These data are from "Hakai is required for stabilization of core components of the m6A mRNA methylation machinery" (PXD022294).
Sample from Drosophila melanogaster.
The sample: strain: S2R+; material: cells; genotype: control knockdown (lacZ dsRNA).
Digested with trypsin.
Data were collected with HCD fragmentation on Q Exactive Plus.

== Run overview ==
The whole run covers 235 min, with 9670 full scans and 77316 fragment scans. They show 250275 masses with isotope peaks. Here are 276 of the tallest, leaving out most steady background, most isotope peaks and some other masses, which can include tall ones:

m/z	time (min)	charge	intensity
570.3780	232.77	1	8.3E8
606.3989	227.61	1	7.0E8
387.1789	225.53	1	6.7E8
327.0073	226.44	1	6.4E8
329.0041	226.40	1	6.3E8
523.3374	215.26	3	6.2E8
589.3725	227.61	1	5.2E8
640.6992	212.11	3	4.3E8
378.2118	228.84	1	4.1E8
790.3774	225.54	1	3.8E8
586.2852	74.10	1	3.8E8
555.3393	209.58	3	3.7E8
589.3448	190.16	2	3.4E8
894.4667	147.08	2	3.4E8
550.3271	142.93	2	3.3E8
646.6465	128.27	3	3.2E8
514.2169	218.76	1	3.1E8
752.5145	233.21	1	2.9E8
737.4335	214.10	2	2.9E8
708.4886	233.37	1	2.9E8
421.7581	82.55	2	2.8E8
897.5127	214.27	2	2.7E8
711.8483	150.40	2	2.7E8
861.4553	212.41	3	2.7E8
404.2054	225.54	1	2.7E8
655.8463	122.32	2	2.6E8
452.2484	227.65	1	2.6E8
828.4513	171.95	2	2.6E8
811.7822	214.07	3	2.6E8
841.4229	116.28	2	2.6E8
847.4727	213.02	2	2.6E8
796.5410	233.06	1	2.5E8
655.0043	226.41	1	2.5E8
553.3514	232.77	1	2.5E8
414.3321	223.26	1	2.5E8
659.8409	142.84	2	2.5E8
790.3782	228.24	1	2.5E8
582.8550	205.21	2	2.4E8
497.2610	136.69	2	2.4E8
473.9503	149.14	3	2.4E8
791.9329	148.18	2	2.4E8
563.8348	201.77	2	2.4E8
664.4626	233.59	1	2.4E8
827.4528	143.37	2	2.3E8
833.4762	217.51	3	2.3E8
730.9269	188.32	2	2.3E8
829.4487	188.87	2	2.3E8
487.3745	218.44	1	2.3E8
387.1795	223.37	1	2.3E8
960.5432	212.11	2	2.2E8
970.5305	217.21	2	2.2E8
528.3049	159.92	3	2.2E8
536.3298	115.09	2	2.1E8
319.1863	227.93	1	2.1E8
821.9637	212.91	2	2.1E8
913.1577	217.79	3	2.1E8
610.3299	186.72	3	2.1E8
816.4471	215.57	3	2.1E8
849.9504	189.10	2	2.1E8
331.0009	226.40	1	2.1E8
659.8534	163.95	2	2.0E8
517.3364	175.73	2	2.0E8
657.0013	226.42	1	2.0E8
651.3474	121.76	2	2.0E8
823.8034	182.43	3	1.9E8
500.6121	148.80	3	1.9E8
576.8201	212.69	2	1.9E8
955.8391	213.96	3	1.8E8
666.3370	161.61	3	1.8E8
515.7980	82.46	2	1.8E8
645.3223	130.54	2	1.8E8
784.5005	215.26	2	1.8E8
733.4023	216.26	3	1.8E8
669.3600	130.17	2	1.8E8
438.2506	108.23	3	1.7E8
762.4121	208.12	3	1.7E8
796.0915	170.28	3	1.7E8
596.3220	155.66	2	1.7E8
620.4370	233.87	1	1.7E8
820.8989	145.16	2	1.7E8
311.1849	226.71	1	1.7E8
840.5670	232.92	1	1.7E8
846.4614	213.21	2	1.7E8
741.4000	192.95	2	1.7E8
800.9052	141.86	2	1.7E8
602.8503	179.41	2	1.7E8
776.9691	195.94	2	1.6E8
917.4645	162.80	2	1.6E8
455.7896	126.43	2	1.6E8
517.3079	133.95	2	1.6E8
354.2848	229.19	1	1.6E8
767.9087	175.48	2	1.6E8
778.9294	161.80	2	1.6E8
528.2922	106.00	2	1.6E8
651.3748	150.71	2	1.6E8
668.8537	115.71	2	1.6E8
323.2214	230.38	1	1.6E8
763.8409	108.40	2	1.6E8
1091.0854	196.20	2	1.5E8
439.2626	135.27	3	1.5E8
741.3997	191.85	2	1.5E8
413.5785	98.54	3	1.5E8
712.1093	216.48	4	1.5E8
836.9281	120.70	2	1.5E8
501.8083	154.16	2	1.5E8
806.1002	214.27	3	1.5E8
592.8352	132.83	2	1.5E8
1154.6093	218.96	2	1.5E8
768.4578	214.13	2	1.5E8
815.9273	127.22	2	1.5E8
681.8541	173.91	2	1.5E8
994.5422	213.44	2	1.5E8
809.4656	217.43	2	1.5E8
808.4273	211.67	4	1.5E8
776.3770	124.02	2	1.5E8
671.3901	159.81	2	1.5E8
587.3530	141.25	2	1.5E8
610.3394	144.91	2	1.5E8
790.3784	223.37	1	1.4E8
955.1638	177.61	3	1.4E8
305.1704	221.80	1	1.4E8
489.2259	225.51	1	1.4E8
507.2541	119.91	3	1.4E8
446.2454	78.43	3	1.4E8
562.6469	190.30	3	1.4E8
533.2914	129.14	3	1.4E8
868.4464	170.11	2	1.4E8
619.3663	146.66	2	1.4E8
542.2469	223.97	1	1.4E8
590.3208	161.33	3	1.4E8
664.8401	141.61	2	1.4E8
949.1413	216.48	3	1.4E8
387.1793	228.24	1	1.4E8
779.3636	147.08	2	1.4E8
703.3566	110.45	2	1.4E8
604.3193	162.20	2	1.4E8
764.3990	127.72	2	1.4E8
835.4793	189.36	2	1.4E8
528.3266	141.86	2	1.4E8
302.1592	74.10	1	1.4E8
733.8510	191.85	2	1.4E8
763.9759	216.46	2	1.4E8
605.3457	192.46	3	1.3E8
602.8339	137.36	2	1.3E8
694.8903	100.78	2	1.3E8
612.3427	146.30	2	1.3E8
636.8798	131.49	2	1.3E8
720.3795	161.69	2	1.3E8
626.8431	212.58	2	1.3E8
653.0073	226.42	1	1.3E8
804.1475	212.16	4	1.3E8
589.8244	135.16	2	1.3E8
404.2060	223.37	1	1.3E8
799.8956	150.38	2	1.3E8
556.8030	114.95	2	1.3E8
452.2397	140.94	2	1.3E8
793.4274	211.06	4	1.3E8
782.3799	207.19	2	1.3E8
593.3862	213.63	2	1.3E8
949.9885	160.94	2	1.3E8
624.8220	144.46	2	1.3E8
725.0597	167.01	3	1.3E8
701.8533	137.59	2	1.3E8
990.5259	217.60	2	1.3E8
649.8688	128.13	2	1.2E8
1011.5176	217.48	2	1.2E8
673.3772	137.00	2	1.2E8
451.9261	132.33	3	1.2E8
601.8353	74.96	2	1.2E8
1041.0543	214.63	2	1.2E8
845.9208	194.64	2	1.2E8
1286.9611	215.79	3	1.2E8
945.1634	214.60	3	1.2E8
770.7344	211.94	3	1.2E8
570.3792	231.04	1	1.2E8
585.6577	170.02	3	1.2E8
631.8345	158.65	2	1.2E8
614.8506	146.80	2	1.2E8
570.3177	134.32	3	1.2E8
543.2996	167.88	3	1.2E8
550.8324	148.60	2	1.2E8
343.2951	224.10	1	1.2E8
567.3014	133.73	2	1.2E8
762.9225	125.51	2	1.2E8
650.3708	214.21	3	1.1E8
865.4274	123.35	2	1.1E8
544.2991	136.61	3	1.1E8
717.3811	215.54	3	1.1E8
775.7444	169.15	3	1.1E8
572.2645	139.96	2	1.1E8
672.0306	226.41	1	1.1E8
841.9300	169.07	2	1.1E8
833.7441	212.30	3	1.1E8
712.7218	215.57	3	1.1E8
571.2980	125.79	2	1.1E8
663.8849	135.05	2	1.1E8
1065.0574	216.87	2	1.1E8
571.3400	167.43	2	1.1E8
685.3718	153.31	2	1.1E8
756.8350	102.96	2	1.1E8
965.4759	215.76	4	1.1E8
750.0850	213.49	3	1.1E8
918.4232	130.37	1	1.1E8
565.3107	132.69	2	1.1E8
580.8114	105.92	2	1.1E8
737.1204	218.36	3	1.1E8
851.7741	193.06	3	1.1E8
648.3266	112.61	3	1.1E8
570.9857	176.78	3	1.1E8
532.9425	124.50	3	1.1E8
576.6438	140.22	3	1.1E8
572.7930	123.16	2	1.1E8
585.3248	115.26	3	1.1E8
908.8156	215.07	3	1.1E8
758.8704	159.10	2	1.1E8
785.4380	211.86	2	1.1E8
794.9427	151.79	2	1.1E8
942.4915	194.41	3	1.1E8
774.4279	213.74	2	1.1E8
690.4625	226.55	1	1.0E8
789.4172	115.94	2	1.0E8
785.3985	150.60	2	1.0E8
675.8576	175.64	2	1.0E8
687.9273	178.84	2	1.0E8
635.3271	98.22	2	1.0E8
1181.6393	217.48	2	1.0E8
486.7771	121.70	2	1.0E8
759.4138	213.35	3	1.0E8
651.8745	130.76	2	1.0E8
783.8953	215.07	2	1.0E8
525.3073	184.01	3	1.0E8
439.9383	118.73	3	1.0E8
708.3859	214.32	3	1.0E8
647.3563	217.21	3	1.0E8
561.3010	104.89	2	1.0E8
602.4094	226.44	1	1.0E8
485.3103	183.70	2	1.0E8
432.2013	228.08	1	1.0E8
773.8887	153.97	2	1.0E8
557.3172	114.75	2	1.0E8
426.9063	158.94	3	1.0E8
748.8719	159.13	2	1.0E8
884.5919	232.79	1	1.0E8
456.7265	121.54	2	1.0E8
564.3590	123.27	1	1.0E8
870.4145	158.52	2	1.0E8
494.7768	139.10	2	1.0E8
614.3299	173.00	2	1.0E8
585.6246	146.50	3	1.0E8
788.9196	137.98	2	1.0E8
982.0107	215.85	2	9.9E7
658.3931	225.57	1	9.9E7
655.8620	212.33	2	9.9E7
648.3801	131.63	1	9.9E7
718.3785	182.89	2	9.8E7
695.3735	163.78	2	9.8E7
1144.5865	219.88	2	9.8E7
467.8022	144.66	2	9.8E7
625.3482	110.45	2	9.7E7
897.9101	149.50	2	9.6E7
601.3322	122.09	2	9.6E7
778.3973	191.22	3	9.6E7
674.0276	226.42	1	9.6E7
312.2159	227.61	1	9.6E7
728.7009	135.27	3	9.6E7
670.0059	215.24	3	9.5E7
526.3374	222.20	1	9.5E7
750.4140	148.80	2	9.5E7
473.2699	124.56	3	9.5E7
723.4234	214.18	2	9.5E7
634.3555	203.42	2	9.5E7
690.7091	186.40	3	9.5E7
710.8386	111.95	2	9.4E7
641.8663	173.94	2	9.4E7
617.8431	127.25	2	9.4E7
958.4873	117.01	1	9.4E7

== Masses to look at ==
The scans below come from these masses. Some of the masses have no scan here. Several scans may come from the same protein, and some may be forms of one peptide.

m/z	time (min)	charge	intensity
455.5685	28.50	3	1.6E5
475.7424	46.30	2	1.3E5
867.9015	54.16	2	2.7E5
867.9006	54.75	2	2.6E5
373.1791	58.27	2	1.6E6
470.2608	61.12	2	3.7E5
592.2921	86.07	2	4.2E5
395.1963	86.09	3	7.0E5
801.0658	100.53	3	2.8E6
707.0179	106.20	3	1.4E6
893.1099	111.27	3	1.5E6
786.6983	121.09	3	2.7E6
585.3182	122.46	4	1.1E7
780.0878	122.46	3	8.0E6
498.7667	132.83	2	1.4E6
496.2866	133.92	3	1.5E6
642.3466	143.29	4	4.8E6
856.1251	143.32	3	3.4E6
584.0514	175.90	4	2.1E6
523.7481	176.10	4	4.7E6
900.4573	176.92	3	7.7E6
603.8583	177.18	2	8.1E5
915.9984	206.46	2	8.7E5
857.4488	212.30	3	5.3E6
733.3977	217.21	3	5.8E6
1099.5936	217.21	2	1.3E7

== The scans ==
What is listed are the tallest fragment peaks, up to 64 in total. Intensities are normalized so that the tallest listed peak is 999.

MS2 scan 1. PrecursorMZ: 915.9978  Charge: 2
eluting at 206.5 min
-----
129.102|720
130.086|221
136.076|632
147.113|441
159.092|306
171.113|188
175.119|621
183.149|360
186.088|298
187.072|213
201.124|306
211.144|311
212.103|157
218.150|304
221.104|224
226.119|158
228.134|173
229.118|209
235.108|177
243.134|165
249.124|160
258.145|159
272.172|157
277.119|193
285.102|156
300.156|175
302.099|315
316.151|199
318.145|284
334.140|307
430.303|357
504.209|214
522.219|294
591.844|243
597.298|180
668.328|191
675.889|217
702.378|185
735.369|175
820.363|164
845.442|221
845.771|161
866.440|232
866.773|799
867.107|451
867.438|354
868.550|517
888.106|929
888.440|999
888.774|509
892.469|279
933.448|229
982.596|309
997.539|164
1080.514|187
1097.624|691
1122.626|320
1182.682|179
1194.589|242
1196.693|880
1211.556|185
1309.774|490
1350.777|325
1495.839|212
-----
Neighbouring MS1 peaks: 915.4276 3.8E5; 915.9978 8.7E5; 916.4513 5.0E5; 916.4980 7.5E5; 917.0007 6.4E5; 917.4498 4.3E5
Peptide: STFGEIVDNPELVLVAK
ID confidence: 0.99
Explained peaks: 129.102 y1-H2O, 130.086 y1-NH3, 147.113 y1, 201.124 y2-NH3, 218.150 y2, 300.156 int. GEI, 318.145 b3-H2O, 334.140 int. FGE, 430.303 y4, 504.209 b5-H2O, 522.219 b5, 868.550 y8, 982.596 y9, 1097.624 y10, 1196.693 y11, 1309.774 y12, 1495.839 y14

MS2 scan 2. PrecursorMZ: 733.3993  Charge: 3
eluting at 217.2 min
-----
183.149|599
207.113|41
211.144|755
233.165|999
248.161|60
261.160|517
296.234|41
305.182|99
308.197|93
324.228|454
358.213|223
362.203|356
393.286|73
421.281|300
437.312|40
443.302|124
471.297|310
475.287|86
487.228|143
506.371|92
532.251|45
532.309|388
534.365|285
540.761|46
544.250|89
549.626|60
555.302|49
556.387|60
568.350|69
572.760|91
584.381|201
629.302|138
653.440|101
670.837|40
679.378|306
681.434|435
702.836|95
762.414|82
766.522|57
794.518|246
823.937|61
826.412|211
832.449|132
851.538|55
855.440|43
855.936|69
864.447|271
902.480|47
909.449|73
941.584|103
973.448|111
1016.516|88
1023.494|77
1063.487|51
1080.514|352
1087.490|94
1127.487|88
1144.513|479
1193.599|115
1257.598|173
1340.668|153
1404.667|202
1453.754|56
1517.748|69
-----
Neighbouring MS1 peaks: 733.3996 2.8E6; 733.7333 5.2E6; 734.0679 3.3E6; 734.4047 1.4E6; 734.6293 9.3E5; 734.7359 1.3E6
Peptide: IFPLPLIFLGNM[Oxidation]M[Oxidation]FGLGGTK
ID confidence: 0.99
Explained peaks: 183.149 int. PL-CO, 211.144 int. PL, 233.165 a2, 248.161 y2, 261.160 b2, 305.182 y3, 308.197 int. PLP, 324.228 int. LPL, 358.213 b3, 362.203 y4, 421.281 int. PLPL, 437.312 int. LPLI, 443.302 a4, 471.297 b4, 475.287 y5, 487.228 y9++, 532.309 y6, 534.365 int. PLPLI, 540.761 y11-CH4SO++, 544.250 y10++, 568.350 b5, 572.760 y11++, 584.381 int. PLIFL, 629.302 y12++, 653.440 a6, 670.837 y13-CH4SO++, 679.378 y7, 681.434 b6, 702.836 y13++, 762.414 y8-CH4SO, 766.522 a7, 794.518 b7, 826.412 y8, 832.449 y16-CH4SO++, 855.440 y16-H2O++, 855.936 y16-NH3++, 864.447 y16++, 909.449 y9-CH4SO, 941.584 b8, 973.448 y9, 1023.494 y10-CH4SO, 1080.514 y11-CH4SO, 1087.490 y10, 1127.487 y11-NH3, 1144.513 y11, 1193.599 y12-CH4SO, 1257.598 y12, 1340.668 y13-CH4SO, 1404.667 y13, 1453.754 y14-CH4SO, 1517.748 y14

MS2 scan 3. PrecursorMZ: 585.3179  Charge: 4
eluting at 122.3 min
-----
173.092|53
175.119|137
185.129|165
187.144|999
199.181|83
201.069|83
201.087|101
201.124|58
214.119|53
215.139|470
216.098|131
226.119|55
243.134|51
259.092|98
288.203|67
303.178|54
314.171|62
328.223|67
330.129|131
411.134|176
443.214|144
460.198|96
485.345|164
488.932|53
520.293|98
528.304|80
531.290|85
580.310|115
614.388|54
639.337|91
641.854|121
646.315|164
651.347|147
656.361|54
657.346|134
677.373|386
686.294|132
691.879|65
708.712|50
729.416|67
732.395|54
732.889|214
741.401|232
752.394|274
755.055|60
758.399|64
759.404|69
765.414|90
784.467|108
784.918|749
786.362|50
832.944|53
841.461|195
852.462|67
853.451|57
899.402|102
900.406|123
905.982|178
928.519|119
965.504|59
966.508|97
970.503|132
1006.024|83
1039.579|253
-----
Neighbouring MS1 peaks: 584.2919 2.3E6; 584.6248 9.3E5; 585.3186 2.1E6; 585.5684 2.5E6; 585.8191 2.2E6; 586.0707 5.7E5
Peptide: TLLAEEISQADKPQAEEPLKK
ID confidence: 0.99
Explained peaks: 173.092 int. AE-CO, 185.129 int. LA, 187.144 a2, 201.087 int. AE, 201.124 int. IS, 215.139 b2, 216.098 int. SQ, 226.119 int. PQ, 243.134 int. EI, 259.092 int. EE, 314.171 int. LAE, 328.223 b3, 330.129 int. AEE, 443.214 int. LAEE, 485.345 y4, 520.293 y9++, 528.304 b5, 614.388 y5, 639.337 b6-H2O, 641.854 y11++, 657.346 b6, 677.373 y12++, 708.712 y19+++, 732.395 y13-H2O++, 732.889 y13-NH3++, 741.401 y13++, 784.918 y14++, 832.944 y15-NH3++, 841.461 y15++, 905.982 y16++, 970.503 y17++, 1006.024 y18++, 1039.579 y9

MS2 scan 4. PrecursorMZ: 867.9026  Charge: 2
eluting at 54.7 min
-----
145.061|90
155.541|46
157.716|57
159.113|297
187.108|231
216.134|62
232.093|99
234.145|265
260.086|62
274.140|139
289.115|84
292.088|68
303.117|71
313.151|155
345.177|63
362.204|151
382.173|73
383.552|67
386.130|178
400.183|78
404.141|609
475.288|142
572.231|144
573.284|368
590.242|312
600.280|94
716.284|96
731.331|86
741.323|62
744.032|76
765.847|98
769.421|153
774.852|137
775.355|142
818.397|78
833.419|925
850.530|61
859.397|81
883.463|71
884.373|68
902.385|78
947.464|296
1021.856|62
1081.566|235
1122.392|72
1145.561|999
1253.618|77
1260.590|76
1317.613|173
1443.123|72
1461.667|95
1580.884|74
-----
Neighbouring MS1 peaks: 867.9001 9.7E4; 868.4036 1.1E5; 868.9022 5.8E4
Peptide: SVSGSGDPTNPNM[Oxidation]LQSK
ID confidence: 0.99
Explained peaks: 145.061 int. SG, 159.113 a2, 187.108 b2, 216.134 y2-H2O, 232.093 int. SGS, 234.145 y2, 260.086 int. SGD, 274.140 b3, 289.115 int. SGSG, 313.151 b4-H2O, 345.177 y3-NH3, 362.204 y3, 400.183 b5-H2O, 475.288 y4, 572.231 b7-H2O, 573.284 y10++, 590.242 b7, 600.280 int. PNM[Oxidation]LQ, 731.331 y14++, 765.847 y15-H2O++, 769.421 y7-CH4SO, 774.852 y15++, 775.355 y15++ M+1, 833.419 y7, 859.397 parent-NH3++, 883.463 y8-CH4SO, 884.373 b10-H2O, 902.385 b10, 947.464 y8, 1081.566 y10-CH4SO, 1145.561 y10, 1253.618 y12-CH4SO, 1260.590 y11, 1317.613 y12, 1461.667 y14

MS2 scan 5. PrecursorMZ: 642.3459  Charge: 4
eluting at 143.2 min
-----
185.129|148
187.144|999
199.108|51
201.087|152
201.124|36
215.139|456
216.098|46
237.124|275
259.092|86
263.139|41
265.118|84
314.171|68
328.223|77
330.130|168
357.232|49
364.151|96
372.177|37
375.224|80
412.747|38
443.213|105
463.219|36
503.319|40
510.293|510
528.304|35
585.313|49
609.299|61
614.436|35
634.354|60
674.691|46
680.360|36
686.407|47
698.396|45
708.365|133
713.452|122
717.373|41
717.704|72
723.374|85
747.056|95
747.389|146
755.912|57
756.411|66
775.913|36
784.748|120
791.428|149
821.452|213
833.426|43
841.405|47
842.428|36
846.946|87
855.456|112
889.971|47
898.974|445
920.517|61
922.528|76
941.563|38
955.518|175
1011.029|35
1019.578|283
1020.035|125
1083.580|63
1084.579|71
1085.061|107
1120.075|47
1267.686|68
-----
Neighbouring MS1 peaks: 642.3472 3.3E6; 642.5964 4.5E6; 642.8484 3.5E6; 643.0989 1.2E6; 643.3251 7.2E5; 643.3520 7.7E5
Against scan 3, the neutral mass is about 228.11 Da heavier. Shared peaks include that scan's b2, b3 and b5. Shifted by that mass, divided by the ion's charge: scan 3's y4 to 713.452 (y6 here), y9 to 1267.686 (y11 here), y9++ to 634.354 (y11++ here), y11++ to 755.912 (y13++ here), y12++ to 791.428 (y14++ here).
Peptide: TLLAEEISQADKPQAEEPLKKDI
ID confidence: 0.99
Explained peaks: 185.129 int. LA, 187.144 a2, 201.087 int. AE, 201.124 int. IS, 215.139 b2, 216.098 int. SQ, 259.092 int. EE, 314.171 int. LAE, 328.223 b3, 330.130 int. AEE, 357.232 y6++, 372.177 int. EEI, 375.224 y3, 412.747 y7-H2O++, 443.213 int. LAEE, 503.319 y4, 510.293 b5-H2O, 528.304 b5, 634.354 y11++, 680.360 y18+++, 698.396 y12++, 713.452 y6, 723.374 y19+++, 747.056 y20+++, 747.389 y13-NH3++, 755.912 y13++, 756.411 y13++ M+1, 784.748 y21+++, 791.428 y14++, 846.946 y15-NH3++, 855.456 y15++, 889.971 y16-H2O++, 898.974 y16++, 955.518 y17++, 1011.029 y18-H2O++, 1020.035 y18++, 1120.075 y20++, 1267.686 y11

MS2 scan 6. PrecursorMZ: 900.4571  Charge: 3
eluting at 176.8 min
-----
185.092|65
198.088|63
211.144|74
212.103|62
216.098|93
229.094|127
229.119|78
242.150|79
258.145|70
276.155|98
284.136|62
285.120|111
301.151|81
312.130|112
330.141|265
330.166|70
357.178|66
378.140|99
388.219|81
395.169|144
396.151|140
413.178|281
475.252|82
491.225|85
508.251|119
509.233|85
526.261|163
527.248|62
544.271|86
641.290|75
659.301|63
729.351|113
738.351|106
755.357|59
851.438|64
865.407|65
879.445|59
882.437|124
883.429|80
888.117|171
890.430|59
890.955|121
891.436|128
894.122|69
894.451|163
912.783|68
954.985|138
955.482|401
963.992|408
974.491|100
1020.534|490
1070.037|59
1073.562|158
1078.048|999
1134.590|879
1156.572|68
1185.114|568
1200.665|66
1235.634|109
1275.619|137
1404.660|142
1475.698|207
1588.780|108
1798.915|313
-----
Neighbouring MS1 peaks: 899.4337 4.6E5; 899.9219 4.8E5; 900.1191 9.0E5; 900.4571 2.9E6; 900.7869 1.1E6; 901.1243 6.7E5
Peptide: GGNTTLDLQPLLAESDVGNRELEEK via the M+1 peak
ID confidence: 0.99
Explained peaks: 198.088 int. NT-H2O, 211.144 int. PL, 216.098 int. NT, 229.094 b3, 229.119 int. LD, 242.150 int. LQ, 258.145 y2-H2O, 276.155 y2, 312.130 b4-H2O, 330.141 b4, 330.166 int. TLD, 357.178 int. DLQ, 413.178 b5-H2O, 526.261 b6-H2O, 527.248 b6-NH3, 544.271 b6, 641.290 b7-H2O, 659.301 b7, 729.351 y13-H2O++, 738.351 y13++, 755.357 b8-NH3, 851.438 y15++, 882.437 b9-H2O, 890.955 y16-H2O++, 894.122 parent-H2O+++, 894.451 parent-NH3+++, 954.985 y17-H2O++, 955.482 y17-NH3++, 963.992 y17++, 974.491 y8, 1020.534 y18++, 1073.562 y9, 1078.048 y19++, 1134.590 y20++, 1185.114 y21++, 1235.634 y22++, 1275.619 y11, 1404.660 y12, 1475.698 y13, 1588.780 y14, 1798.915 y16

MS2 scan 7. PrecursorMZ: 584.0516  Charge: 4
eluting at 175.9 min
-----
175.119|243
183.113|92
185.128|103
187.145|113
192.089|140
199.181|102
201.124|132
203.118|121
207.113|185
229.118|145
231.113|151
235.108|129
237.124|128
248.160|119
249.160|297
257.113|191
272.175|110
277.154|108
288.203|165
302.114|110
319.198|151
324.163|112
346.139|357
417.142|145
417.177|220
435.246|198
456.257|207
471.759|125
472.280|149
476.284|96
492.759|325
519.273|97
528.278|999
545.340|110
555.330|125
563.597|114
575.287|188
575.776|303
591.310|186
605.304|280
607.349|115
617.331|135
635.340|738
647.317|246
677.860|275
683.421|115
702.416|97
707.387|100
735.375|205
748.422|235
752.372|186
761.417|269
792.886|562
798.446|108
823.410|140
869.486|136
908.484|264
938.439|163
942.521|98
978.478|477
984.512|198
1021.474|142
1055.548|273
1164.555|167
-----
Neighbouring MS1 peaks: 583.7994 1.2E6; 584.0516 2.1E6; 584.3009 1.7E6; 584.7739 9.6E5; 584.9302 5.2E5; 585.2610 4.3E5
Peptide: KIETYIDDWLADADKVHATK via the M+1 peak
ID confidence: 0.99
Explained peaks: 185.128 int. LA, 201.124 int. ID-CO, 229.118 int. ID, 248.160 y2, 249.160 int. YI-CO, 277.154 int. YI, 302.114 int. DW, 319.198 y3, 417.142 int. DDW, 435.246 y8++, 456.257 y4, 472.280 b4, 492.759 y9++, 519.273 y10-H2O++, 528.278 y10++, 555.330 y5, 607.349 a5, 617.331 b5-H2O, 635.340 b5, 677.860 y12++, 683.421 y6, 735.375 y13++, 748.422 b6, 792.886 y14++, 798.446 y7, 869.486 y8, 978.478 b8, 984.512 y9, 1055.548 y10, 1164.555 b9

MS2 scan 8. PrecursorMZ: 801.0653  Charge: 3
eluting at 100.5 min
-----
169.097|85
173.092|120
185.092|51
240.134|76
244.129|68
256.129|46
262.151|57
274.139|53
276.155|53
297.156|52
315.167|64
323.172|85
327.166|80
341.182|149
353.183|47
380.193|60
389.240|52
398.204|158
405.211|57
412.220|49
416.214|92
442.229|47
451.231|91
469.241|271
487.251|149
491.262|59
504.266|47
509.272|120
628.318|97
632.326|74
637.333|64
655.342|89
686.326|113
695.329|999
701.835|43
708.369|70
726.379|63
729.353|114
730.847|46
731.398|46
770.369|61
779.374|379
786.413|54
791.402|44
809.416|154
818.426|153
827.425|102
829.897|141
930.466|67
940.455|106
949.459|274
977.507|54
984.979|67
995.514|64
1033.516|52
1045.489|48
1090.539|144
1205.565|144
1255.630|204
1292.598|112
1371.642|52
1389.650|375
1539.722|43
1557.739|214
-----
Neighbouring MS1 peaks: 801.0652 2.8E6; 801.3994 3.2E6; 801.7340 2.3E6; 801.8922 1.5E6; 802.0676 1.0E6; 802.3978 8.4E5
Peptide: none found

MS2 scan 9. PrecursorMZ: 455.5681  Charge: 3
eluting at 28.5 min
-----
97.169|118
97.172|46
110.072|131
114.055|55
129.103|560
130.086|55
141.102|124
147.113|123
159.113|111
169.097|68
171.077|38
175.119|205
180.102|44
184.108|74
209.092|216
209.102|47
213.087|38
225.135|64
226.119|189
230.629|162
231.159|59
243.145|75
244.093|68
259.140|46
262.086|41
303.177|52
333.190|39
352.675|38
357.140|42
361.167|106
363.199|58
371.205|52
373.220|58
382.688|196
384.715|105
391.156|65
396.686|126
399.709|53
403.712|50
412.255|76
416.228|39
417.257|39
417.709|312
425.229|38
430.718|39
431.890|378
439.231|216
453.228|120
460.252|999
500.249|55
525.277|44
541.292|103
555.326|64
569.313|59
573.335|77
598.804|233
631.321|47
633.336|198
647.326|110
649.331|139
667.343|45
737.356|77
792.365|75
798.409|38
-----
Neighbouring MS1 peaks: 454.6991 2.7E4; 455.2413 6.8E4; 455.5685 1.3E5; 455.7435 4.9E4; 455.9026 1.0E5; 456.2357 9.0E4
Peptide: APDKQDHLPSTR
ID confidence: 0.99
Explained peaks: 110.072 immonium H, 141.102 a2, 169.097 b2, 175.119 y1, 230.629 y4++, 259.140 y2-NH3, 363.199 y3, 396.686 b7++, 431.890 y11+++, 453.228 b8++, 460.252 y4, 541.292 y9++, 555.326 y5-H2O, 573.335 y5, 598.804 y10++, 647.326 y11++, 792.365 b7

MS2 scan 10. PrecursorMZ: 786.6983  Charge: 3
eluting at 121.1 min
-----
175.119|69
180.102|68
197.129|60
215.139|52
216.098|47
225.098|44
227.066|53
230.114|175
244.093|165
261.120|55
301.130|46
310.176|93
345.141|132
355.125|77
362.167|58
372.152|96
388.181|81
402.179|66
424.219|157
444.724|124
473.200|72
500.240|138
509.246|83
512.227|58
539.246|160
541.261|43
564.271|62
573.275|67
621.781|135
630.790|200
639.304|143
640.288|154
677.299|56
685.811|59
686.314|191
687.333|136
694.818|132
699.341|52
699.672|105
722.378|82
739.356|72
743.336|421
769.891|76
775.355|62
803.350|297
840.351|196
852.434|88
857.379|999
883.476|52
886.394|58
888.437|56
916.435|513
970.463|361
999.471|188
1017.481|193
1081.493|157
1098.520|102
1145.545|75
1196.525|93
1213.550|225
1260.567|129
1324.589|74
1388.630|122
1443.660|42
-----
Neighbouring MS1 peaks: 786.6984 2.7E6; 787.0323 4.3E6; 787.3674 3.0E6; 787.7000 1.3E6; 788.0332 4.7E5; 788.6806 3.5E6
Peptide: LM[Oxidation]NHQYLTQDQINGFDNYK
ID confidence: 0.99
Explained peaks: 197.129 b2-CH4SO, 215.139 int. LT, 216.098 int. QD-CO, 230.114 int. TQ, 244.093 int. QD, 261.120 y4-H2O++, 310.176 y2, 345.141 int. TQD, 372.152 int. QDQ, 402.179 b6++, 424.219 y3, 473.200 int. TQDQ, 500.240 b8-H2O++, 509.246 b8++, 512.227 b4, 539.246 y4, 564.271 b9-H2O++, 573.275 b9++, 621.781 b10-H2O++, 630.790 b10++, 640.288 b5, 685.811 b11-H2O++, 686.314 y5, 694.818 b11++, 739.356 b6-CH4SO, 743.336 y6, 775.355 a6, 803.350 b6, 840.351 y7-NH3, 852.434 b7-CH4SO, 857.379 y7, 888.437 a7, 916.435 b7, 970.463 y8, 999.471 b8-H2O, 1017.481 b8, 1081.493 y9-NH3, 1098.520 y9, 1145.545 b9, 1196.525 y10-NH3, 1213.550 y10, 1260.567 b10, 1324.589 y11-NH3, 1388.630 b11

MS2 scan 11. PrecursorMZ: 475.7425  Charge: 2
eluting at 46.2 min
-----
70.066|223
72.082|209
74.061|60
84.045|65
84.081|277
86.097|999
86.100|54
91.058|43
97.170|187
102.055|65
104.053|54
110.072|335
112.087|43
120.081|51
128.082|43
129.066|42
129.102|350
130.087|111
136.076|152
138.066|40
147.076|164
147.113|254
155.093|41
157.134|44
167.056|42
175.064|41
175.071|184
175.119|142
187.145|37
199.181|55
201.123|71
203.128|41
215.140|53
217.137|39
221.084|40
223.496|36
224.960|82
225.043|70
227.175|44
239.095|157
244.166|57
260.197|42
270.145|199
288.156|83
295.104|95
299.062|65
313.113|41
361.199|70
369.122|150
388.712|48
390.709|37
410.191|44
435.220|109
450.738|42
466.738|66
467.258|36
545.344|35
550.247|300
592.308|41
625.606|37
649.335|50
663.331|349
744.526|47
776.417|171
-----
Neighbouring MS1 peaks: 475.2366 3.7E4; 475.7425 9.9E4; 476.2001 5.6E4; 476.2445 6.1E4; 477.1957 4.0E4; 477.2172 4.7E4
Peptide: SSLLDGSGSK
ID confidence: 0.99
Explained peaks: 84.081 immonium K-NH3, 86.097 immonium L/I, 129.102 y1-H2O, 130.087 y1-NH3, 147.076 a2, 147.113 y1, 175.071 b2, 199.181 int. LL-CO, 201.123 int. SL, 227.175 int. LL, 270.145 b3-H2O, 288.156 b3, 388.712 y8++, 435.220 y5, 466.738 parent-H2O++, 550.247 y6, 663.331 y7, 776.417 y8

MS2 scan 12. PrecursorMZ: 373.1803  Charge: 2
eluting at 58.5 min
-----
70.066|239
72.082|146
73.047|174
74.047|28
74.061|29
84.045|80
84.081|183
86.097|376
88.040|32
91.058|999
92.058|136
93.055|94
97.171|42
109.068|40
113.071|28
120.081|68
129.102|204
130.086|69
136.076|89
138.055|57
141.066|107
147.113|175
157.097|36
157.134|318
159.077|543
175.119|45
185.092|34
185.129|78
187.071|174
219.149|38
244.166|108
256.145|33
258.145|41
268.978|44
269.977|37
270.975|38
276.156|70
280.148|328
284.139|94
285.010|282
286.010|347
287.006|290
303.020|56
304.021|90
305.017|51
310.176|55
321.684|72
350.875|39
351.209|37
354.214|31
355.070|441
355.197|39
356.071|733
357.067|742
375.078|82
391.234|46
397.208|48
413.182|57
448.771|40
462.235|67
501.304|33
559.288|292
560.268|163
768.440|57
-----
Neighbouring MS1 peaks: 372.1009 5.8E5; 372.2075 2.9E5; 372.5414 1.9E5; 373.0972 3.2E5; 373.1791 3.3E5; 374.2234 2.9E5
Peptide: unassigned

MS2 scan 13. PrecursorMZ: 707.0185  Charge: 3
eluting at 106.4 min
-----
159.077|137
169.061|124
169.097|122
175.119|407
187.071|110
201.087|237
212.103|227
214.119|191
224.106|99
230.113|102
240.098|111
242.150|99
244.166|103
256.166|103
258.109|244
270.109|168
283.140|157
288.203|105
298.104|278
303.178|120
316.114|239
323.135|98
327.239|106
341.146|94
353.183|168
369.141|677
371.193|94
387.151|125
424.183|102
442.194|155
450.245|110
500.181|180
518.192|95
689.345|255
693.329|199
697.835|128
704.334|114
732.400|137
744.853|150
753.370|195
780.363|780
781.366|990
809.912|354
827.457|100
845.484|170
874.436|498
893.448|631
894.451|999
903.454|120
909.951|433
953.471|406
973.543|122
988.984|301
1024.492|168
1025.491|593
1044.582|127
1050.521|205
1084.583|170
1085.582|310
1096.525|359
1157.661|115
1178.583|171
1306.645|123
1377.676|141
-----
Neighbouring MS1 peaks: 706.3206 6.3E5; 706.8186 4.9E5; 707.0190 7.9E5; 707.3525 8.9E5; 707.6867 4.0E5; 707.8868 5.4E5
Peptide: AAASAELQAQQFEENEVKR
ID confidence: 0.99
Explained peaks: 175.119 y1, 212.103 int. AAS-H2O, 214.119 b3, 230.113 int. AAS, 283.140 b4-H2O, 353.183 int. ELQ-H2O, 371.193 int. ELQ, 689.345 y11++, 744.853 y12-NH3++, 753.370 y12++, 809.912 y13++, 874.436 y14++, 903.454 y7, 909.951 y15++, 953.471 y16++, 988.984 y17++, 1050.521 y8, 1178.583 y9, 1306.645 y10, 1377.676 y11

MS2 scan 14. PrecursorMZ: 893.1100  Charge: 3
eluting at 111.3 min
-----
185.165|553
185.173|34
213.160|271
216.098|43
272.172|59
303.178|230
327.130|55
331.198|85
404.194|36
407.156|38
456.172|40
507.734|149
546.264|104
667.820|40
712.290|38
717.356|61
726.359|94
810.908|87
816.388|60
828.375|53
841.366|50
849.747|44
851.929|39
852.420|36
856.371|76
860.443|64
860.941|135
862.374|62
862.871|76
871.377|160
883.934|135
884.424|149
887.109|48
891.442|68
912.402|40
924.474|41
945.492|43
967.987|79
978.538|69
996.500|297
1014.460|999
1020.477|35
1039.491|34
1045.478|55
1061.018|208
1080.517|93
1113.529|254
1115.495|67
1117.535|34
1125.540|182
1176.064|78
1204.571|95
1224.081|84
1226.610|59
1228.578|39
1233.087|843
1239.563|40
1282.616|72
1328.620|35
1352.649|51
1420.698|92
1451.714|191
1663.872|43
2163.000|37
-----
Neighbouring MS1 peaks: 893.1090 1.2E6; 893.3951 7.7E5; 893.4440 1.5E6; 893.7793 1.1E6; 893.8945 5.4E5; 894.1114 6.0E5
Peptide: IVGGTEEGSQVTVGHIVPGGAADQDQR
ID confidence: 0.99
Explained peaks: 185.165 a2, 213.160 b2, 216.098 int. SQ, 303.178 y2, 507.734 y10++, 546.264 y4, 717.356 b15-H2O++, 726.359 b15++, 810.908 y16++, 851.929 y17-NH3++, 860.443 y17++, 887.109 parent-H2O+++, 924.474 y18++, 967.987 y19++, 996.500 y20++, 1014.460 y10, 1061.018 y21++, 1113.529 y11, 1125.540 y22++, 1176.064 y23++, 1204.571 y24++, 1224.081 y25-H2O++, 1226.610 y12, 1233.087 y25++, 1282.616 y26++, 1420.698 y14, 1451.714 b15, 1663.872 b17

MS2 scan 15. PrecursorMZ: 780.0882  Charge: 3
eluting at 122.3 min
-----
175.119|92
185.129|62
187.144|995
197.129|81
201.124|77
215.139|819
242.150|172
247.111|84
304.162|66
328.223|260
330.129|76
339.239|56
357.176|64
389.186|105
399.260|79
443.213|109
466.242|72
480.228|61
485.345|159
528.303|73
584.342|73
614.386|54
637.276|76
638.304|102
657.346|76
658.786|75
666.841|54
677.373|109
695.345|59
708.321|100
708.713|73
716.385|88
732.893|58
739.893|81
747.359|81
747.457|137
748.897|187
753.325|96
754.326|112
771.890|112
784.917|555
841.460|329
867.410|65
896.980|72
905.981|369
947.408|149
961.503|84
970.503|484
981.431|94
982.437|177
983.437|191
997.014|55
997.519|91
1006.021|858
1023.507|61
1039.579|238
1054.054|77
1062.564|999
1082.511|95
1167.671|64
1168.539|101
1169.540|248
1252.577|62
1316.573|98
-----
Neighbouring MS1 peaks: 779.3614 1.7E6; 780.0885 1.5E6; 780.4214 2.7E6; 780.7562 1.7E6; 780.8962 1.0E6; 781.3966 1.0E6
The same neutral mass as scan 3, at another charge and at about the same time. The peaks in common include that scan's y9, y12++, y14++, y15++, y16++, y17++, y18++ and y19+++.
Peptide: TLLAEEISQADKPQAEEPLKK
ID confidence: 0.99
Explained peaks: 185.129 int. LA, 187.144 a2, 197.129 b2-H2O, 201.124 int. IS, 215.139 b2, 328.223 b3, 330.129 int. AEE, 339.239 int. PLK, 399.260 b4, 443.213 int. LAEE, 485.345 y4, 528.303 b5, 584.342 y10++, 614.386 y5, 657.346 b6, 677.373 y12++, 708.713 y19+++, 732.893 y13-NH3++, 784.917 y14++, 841.460 y15++, 896.980 y16-H2O++, 905.981 y16++, 961.503 y17-H2O++, 970.503 y17++, 997.014 y18-H2O++, 997.519 y18-H2O++ M+1, 1006.021 y18++, 1039.579 y9, 1054.054 y19-NH3++, 1062.564 y19++, 1167.671 y10

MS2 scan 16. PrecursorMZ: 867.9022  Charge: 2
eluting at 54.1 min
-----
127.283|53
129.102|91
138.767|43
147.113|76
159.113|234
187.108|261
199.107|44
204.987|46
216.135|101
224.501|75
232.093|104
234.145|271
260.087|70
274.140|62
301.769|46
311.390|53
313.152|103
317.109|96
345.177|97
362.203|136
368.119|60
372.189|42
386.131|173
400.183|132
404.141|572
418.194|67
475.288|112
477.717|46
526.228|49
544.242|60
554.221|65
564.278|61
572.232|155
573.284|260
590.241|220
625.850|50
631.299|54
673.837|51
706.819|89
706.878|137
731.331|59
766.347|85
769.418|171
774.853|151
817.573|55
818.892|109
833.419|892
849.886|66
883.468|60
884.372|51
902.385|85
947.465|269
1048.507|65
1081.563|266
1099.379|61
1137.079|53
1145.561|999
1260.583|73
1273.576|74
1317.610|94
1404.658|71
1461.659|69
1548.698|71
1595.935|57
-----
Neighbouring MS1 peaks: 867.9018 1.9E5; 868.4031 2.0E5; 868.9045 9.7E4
The same precursor as scan 4. The peaks in common include scan 4's y8, y10, y10++, y11, y12, y14, y14++ and y15++.
Peptide: SVSGSGDPTNPNM[Oxidation]LQSK
ID confidence: 0.99
Explained peaks: 129.102 y1-H2O, 147.113 y1, 159.113 a2, 187.108 b2, 199.107 int. PT, 216.135 y2-H2O, 232.093 int. SGS, 234.145 y2, 260.087 int. SGD, 274.140 b3, 313.152 b4-H2O, 317.109 int. GSGD, 345.177 y3-NH3, 362.203 y3, 400.183 b5-H2O, 418.194 b5, 475.288 y4, 564.278 y10-H2O++, 572.232 b7-H2O, 573.284 y10++, 590.241 b7, 731.331 y14++, 769.418 y7-CH4SO, 774.853 y15++, 833.419 y7, 883.468 y8-CH4SO, 884.372 b10-H2O, 902.385 b10, 947.465 y8, 1048.507 y9, 1081.563 y10-CH4SO, 1145.561 y10, 1260.583 y11, 1317.610 y12, 1461.659 y14, 1548.698 y15

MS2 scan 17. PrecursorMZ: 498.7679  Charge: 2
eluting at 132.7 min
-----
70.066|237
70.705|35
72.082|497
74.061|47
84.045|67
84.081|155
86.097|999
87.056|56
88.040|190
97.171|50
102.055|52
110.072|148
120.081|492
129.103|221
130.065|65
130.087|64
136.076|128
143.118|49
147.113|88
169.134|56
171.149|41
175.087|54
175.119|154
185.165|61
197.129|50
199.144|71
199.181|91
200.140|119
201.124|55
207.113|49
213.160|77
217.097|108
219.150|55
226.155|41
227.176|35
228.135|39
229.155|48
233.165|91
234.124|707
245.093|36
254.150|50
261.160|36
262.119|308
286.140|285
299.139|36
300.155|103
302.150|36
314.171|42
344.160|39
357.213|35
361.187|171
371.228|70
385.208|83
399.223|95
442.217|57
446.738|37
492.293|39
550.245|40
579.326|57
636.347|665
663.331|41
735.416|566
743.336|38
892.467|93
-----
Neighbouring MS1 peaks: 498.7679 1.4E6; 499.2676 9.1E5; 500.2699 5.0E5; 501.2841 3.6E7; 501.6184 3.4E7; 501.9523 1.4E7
Peptide: NFVGSGLFR
ID confidence: 0.99
Explained peaks: 72.082 immonium V, 86.097 immonium L/I, 87.056 a1, 120.081 immonium F, 175.119 y1, 233.165 int. LF-CO, 234.124 a2, 245.093 b2-NH3, 261.160 int. LF, 262.119 b2, 344.160 b3-NH3, 361.187 b3, 492.293 y4, 579.326 y5, 636.347 y6, 735.416 y7

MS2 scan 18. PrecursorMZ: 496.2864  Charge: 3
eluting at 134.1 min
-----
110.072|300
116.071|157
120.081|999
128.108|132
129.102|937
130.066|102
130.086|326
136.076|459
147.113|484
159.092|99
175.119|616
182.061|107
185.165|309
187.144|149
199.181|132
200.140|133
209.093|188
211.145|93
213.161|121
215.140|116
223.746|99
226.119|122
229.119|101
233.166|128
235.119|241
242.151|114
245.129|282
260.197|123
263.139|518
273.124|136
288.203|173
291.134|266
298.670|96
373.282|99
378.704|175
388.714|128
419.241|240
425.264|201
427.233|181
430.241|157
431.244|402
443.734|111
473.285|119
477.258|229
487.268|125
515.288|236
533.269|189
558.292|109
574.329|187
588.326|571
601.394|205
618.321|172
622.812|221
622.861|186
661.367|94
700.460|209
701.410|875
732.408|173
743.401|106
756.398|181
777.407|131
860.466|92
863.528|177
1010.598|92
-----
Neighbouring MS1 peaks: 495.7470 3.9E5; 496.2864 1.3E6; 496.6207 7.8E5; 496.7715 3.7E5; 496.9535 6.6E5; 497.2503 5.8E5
Peptide: NKPHFYVVELLK
ID confidence: 0.99
Explained peaks: 110.072 immonium H, 120.081 immonium F, 129.102 y1-H2O, 130.086 y1-NH3, 136.076 immonium Y, 147.113 y1, 187.144 y3++, 226.119 b2-NH3, 260.197 y2, 373.282 y3, 443.734 b7++, 477.258 b4, 574.329 y9++, 601.394 y5, 622.861 y10++, 700.460 y6, 863.528 y7, 1010.598 y8

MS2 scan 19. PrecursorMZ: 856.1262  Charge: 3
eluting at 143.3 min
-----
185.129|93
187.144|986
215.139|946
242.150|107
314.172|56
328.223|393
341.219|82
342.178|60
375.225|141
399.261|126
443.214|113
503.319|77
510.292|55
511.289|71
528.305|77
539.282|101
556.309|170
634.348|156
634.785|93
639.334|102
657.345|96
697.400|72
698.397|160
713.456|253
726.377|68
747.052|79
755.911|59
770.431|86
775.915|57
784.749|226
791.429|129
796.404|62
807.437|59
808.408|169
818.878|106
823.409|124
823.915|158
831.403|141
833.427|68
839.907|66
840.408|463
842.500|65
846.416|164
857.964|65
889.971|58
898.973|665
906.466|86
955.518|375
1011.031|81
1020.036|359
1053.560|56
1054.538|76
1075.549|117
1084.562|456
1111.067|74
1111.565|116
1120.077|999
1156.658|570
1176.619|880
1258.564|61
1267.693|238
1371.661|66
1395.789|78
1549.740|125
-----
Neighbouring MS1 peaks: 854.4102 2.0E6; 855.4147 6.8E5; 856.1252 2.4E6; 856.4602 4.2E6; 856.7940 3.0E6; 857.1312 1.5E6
The same neutral mass as scan 5, at another charge and at about the same time. The peaks in common include that scan's y13++, y14++, y16++, y17++, y18++, y20++, y20+++ and y21+++.
Peptide: TLLAEEISQADKPQAEEPLKKDI
ID confidence: 0.99
Explained peaks: 185.129 int. LA, 187.144 a2, 215.139 b2, 314.172 int. LAE, 328.223 b3, 375.225 y3, 399.261 b4, 443.214 int. LAEE, 503.319 y4, 510.292 b5-H2O, 528.305 b5, 634.348 y11++, 639.334 b6-H2O, 657.345 b6, 698.397 y12++, 713.456 y6, 747.052 y20+++, 755.911 y13++, 770.431 b7, 784.749 y21+++, 791.429 y14++, 842.500 y7, 889.971 y16-H2O++, 898.973 y16++, 955.518 y17++, 1011.031 y18-H2O++, 1020.036 y18++, 1075.549 y19-H2O++, 1084.562 y19++, 1111.067 y20-H2O++, 1111.565 y20-NH3++, 1120.077 y20++, 1176.619 y21++, 1267.693 y11, 1395.789 y12

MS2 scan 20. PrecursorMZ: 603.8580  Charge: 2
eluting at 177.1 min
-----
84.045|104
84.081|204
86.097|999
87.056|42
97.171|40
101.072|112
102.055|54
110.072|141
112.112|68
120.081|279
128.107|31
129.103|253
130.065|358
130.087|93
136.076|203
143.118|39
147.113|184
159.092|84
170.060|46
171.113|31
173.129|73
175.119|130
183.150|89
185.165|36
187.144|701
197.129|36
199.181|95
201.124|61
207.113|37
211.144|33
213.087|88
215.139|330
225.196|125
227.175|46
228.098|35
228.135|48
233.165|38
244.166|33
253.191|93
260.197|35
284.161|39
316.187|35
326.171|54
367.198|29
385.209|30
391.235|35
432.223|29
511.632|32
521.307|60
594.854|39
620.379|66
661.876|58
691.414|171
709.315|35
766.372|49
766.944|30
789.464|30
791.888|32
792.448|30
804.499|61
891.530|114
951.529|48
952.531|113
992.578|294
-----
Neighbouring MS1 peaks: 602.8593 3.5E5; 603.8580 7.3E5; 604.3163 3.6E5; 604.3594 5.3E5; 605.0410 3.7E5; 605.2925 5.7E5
Peptide: TLTSIAVNFIK
ID confidence: 0.99
Explained peaks: 84.081 immonium K-NH3, 86.097 immonium L/I, 87.056 immonium N, 120.081 immonium F, 129.103 y1-H2O, 130.087 y1-NH3, 143.118 int. AV-CO, 147.113 y1, 171.113 int. AV, 173.129 int. SI-CO, 187.144 a2, 197.129 b2-H2O, 201.124 int. SI, 215.139 b2, 260.197 y2, 316.187 b3, 385.209 b4-H2O, 432.223 int. AVNF, 521.307 y4, 594.854 parent-H2O++, 620.379 y5, 691.414 y6, 804.499 y7, 891.530 y8, 992.578 y9

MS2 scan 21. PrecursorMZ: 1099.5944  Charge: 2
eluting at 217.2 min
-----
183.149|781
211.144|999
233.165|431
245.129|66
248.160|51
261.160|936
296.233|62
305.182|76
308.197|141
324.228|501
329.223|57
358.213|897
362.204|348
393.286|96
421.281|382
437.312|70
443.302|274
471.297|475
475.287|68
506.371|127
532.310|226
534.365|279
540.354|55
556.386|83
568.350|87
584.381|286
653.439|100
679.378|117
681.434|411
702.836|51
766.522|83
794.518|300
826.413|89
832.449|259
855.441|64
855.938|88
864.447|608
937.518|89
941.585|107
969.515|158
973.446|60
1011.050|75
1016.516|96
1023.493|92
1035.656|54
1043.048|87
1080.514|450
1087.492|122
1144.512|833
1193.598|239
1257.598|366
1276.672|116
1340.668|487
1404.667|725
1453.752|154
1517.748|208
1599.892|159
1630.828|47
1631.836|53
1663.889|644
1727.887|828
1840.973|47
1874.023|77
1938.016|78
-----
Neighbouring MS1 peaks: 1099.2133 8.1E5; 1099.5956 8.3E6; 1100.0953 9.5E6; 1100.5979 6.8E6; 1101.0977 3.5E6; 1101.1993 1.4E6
The same neutral mass as scan 2, in a different charge state and at about the same time. Recurring here: that scan's y9, y10, y11, y12, y13, y13++, y14 and y16++.
Peptide: IFPLPLIFLGNM[Oxidation]M[Oxidation]FGLGGTK
ID confidence: 0.99
Explained peaks: 183.149 int. PL-CO, 211.144 int. PL, 233.165 a2, 245.129 int. FP, 248.160 y2, 261.160 b2, 305.182 y3, 308.197 int. PLP, 324.228 int. LPL, 358.213 b3, 362.204 y4, 421.281 int. PLPL, 437.312 int. LPLI, 443.302 a4, 471.297 b4, 475.287 y5, 532.310 y6, 534.365 int. PLPLI, 540.354 a5, 568.350 b5, 584.381 int. PLIFL, 653.439 a6, 679.378 y7, 681.434 b6, 702.836 y13++, 766.522 a7, 794.518 b7, 826.413 y8, 832.449 y16-CH4SO++, 855.441 y16-H2O++, 855.938 y16-NH3++, 864.447 y16++, 937.518 y18-CH4SO++, 941.585 b8, 969.515 y18++, 973.446 y9, 1011.050 y19-CH4SO++, 1023.493 y10-CH4SO, 1043.048 y19++, 1080.514 y11-CH4SO, 1087.492 y10, 1144.512 y11, 1193.598 y12-CH4SO, 1257.598 y12, 1340.668 y13-CH4SO, 1404.667 y13, 1453.752 y14-CH4SO, 1517.748 y14, 1630.828 y15, 1631.836 y15 M+1, 1663.889 y16-CH4SO, 1727.887 y16, 1840.973 y17, 1874.023 y18-CH4SO, 1938.016 y18

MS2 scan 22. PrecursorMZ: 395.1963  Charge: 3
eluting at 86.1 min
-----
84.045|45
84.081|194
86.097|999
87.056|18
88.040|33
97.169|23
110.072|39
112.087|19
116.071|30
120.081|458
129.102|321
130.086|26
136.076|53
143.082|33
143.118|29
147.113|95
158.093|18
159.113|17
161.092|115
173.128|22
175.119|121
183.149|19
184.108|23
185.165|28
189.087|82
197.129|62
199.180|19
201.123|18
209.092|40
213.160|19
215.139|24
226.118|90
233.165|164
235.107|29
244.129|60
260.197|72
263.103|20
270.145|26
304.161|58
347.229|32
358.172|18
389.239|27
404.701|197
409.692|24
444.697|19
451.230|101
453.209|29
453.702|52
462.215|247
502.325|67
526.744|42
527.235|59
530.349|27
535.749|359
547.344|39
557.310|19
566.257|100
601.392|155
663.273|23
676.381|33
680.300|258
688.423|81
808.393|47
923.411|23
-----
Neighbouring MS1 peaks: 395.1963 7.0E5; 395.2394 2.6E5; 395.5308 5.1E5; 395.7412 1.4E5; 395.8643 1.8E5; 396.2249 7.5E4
Peptide: LFDKNDFER
ID confidence: 0.99
Explained peaks: 84.045 immonium E-H2O, 84.081 immonium K-NH3, 86.097 immonium L/I, 87.056 immonium N, 88.040 immonium D, 112.087 immonium R-NH3, 120.081 immonium F, 158.093 y1-NH3, 175.119 y1, 226.118 y3++, 233.165 a2, 235.107 int. FD-CO, 244.129 b4-NH3++, 263.103 int. FD, 304.161 y2, 358.172 b3-H2O, 404.701 y6++, 451.230 y3, 453.209 y7-H2O++, 453.702 y7-NH3++, 462.215 y7++, 526.744 y8-H2O++, 527.235 y8-NH3++, 535.749 y8++, 566.257 y4, 663.273 y5-NH3, 680.300 y5, 808.393 y6
Probably mixed in: TSVLELK (2+, m/z 395.24): 147.113 y1, 189.087 b2, 260.197 y2, 389.239 y3, 502.325 y4, 601.392 y5, 688.423 y6

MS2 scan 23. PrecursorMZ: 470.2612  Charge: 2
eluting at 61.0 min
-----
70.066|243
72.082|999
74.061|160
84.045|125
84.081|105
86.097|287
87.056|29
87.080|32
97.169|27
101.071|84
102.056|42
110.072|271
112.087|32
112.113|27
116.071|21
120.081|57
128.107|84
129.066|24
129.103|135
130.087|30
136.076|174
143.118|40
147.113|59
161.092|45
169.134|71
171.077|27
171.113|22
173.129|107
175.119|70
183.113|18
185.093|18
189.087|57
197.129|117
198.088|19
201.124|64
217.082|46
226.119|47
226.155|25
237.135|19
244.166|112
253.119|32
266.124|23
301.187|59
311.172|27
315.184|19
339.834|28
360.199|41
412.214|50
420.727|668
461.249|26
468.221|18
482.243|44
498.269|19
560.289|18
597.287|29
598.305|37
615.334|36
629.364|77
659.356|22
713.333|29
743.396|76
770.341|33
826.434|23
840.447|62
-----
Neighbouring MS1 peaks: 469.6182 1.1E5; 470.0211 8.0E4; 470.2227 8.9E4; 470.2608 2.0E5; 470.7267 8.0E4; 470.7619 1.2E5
Peptide: VPQEELPK
ID confidence: 0.99
Explained peaks: 70.066 immonium P, 72.082 immonium V, 84.045 immonium E-H2O, 84.081 immonium K-NH3, 86.097 immonium L/I, 101.071 immonium Q, 102.056 immonium E, 129.103 y1-H2O, 130.087 y1-NH3, 147.113 y1, 169.134 a2, 197.129 b2, 226.119 int. PQ, 226.155 y2-H2O, 244.166 y2, 412.214 y7-NH3++, 420.727 y7++, 597.287 int. PQEEL, 598.305 y5-NH3, 615.334 y5, 743.396 y6, 840.447 y7

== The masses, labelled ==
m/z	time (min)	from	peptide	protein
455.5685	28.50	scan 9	APDKQDHLPSTR	frc
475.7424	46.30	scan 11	SSLLDGSGSK	frc
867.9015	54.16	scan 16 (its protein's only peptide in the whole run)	SVSGSGDPTNPNM[Oxidation]LQSK	RE66582p (Q6NKN1) (rests on one peptide)
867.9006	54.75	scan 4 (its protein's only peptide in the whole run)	SVSGSGDPTNPNM[Oxidation]LQSK	RE66582p (Q6NKN1) (rests on one peptide)
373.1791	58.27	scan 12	no label	-
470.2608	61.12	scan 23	VPQEELPK	SD02518p (Q8T9G2)
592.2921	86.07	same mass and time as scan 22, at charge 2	LFDKNDFER	Uncharacterized protein, isoform D (A0A0B4K6B9)
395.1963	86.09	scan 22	LFDKNDFER	Uncharacterized protein, isoform D (A0A0B4K6B9)
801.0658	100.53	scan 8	no label	-
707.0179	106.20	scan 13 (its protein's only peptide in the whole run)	AAASAELQAQQFEENEVKR	Uncharacterized protein (A8JNL9) (rests on one peptide)
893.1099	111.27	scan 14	IVGGTEEGSQVTVGHIVPGGAADQDQR	Magi
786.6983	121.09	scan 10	LM[Oxidation]NHQYLTQDQINGFDNYK	SD02518p (Q8T9G2)
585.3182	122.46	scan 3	TLLAEEISQADKPQAEEPLKK	SD02518p (Q8T9G2)
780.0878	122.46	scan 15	TLLAEEISQADKPQAEEPLKK	SD02518p (Q8T9G2)
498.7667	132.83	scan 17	NFVGSGLFR	Magi
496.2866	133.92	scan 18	NKPHFYVVELLK	Magi
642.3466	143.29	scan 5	TLLAEEISQADKPQAEEPLKKDI	SD02518p (Q8T9G2)
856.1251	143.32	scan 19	TLLAEEISQADKPQAEEPLKKDI	SD02518p (Q8T9G2)
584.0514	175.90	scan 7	KIETYIDDWLADADKVHATK via the M+1 peak	Uncharacterized protein, isoform D (A0A0B4K6B9)
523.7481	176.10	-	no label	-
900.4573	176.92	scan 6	GGNTTLDLQPLLAESDVGNRELEEK via the M+1 peak	frc
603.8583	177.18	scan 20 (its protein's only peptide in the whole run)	TLTSIAVNFIK	Sema1b (rests on one peptide)
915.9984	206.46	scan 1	STFGEIVDNPELVLVAK	Uncharacterized protein, isoform D (A0A0B4K6B9)
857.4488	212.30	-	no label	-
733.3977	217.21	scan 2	IFPLPLIFLGNM[Oxidation]M[Oxidation]FGLGGTK	frc
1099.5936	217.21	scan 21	IFPLPLIFLGNM[Oxidation]M[Oxidation]FGLGGTK	frc

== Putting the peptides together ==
- Scans 1, 7 and 22: 3 peptides of Uncharacterized protein, isoform D (Dmel\CG2698, A0A0B4K6B9). These scans cover residues 257-265, 492-511 and 548-564 of its 869 residues.
- Scans 2, 6, 9, 11 and 21: 4 peptides of UDP-sugar transporter UST74c (frc, Q95YI5). These scans cover residues 6-30, 38-47, 130-149 and 358-369 of its 373 residues.
- Scans 3, 5, 10, 15, 19 and 23: 4 peptides of SD02518p (CG10355, Q8T9G2). These scans cover residues 8-26, 395-402 and 405-427 of its 427 residues.
- Scans 14, 17 and 18: 3 peptides of LD27118p (Magi, Q9W2L2). These scans cover residues 652-663, 703-711 and 942-968 of its 1202 residues.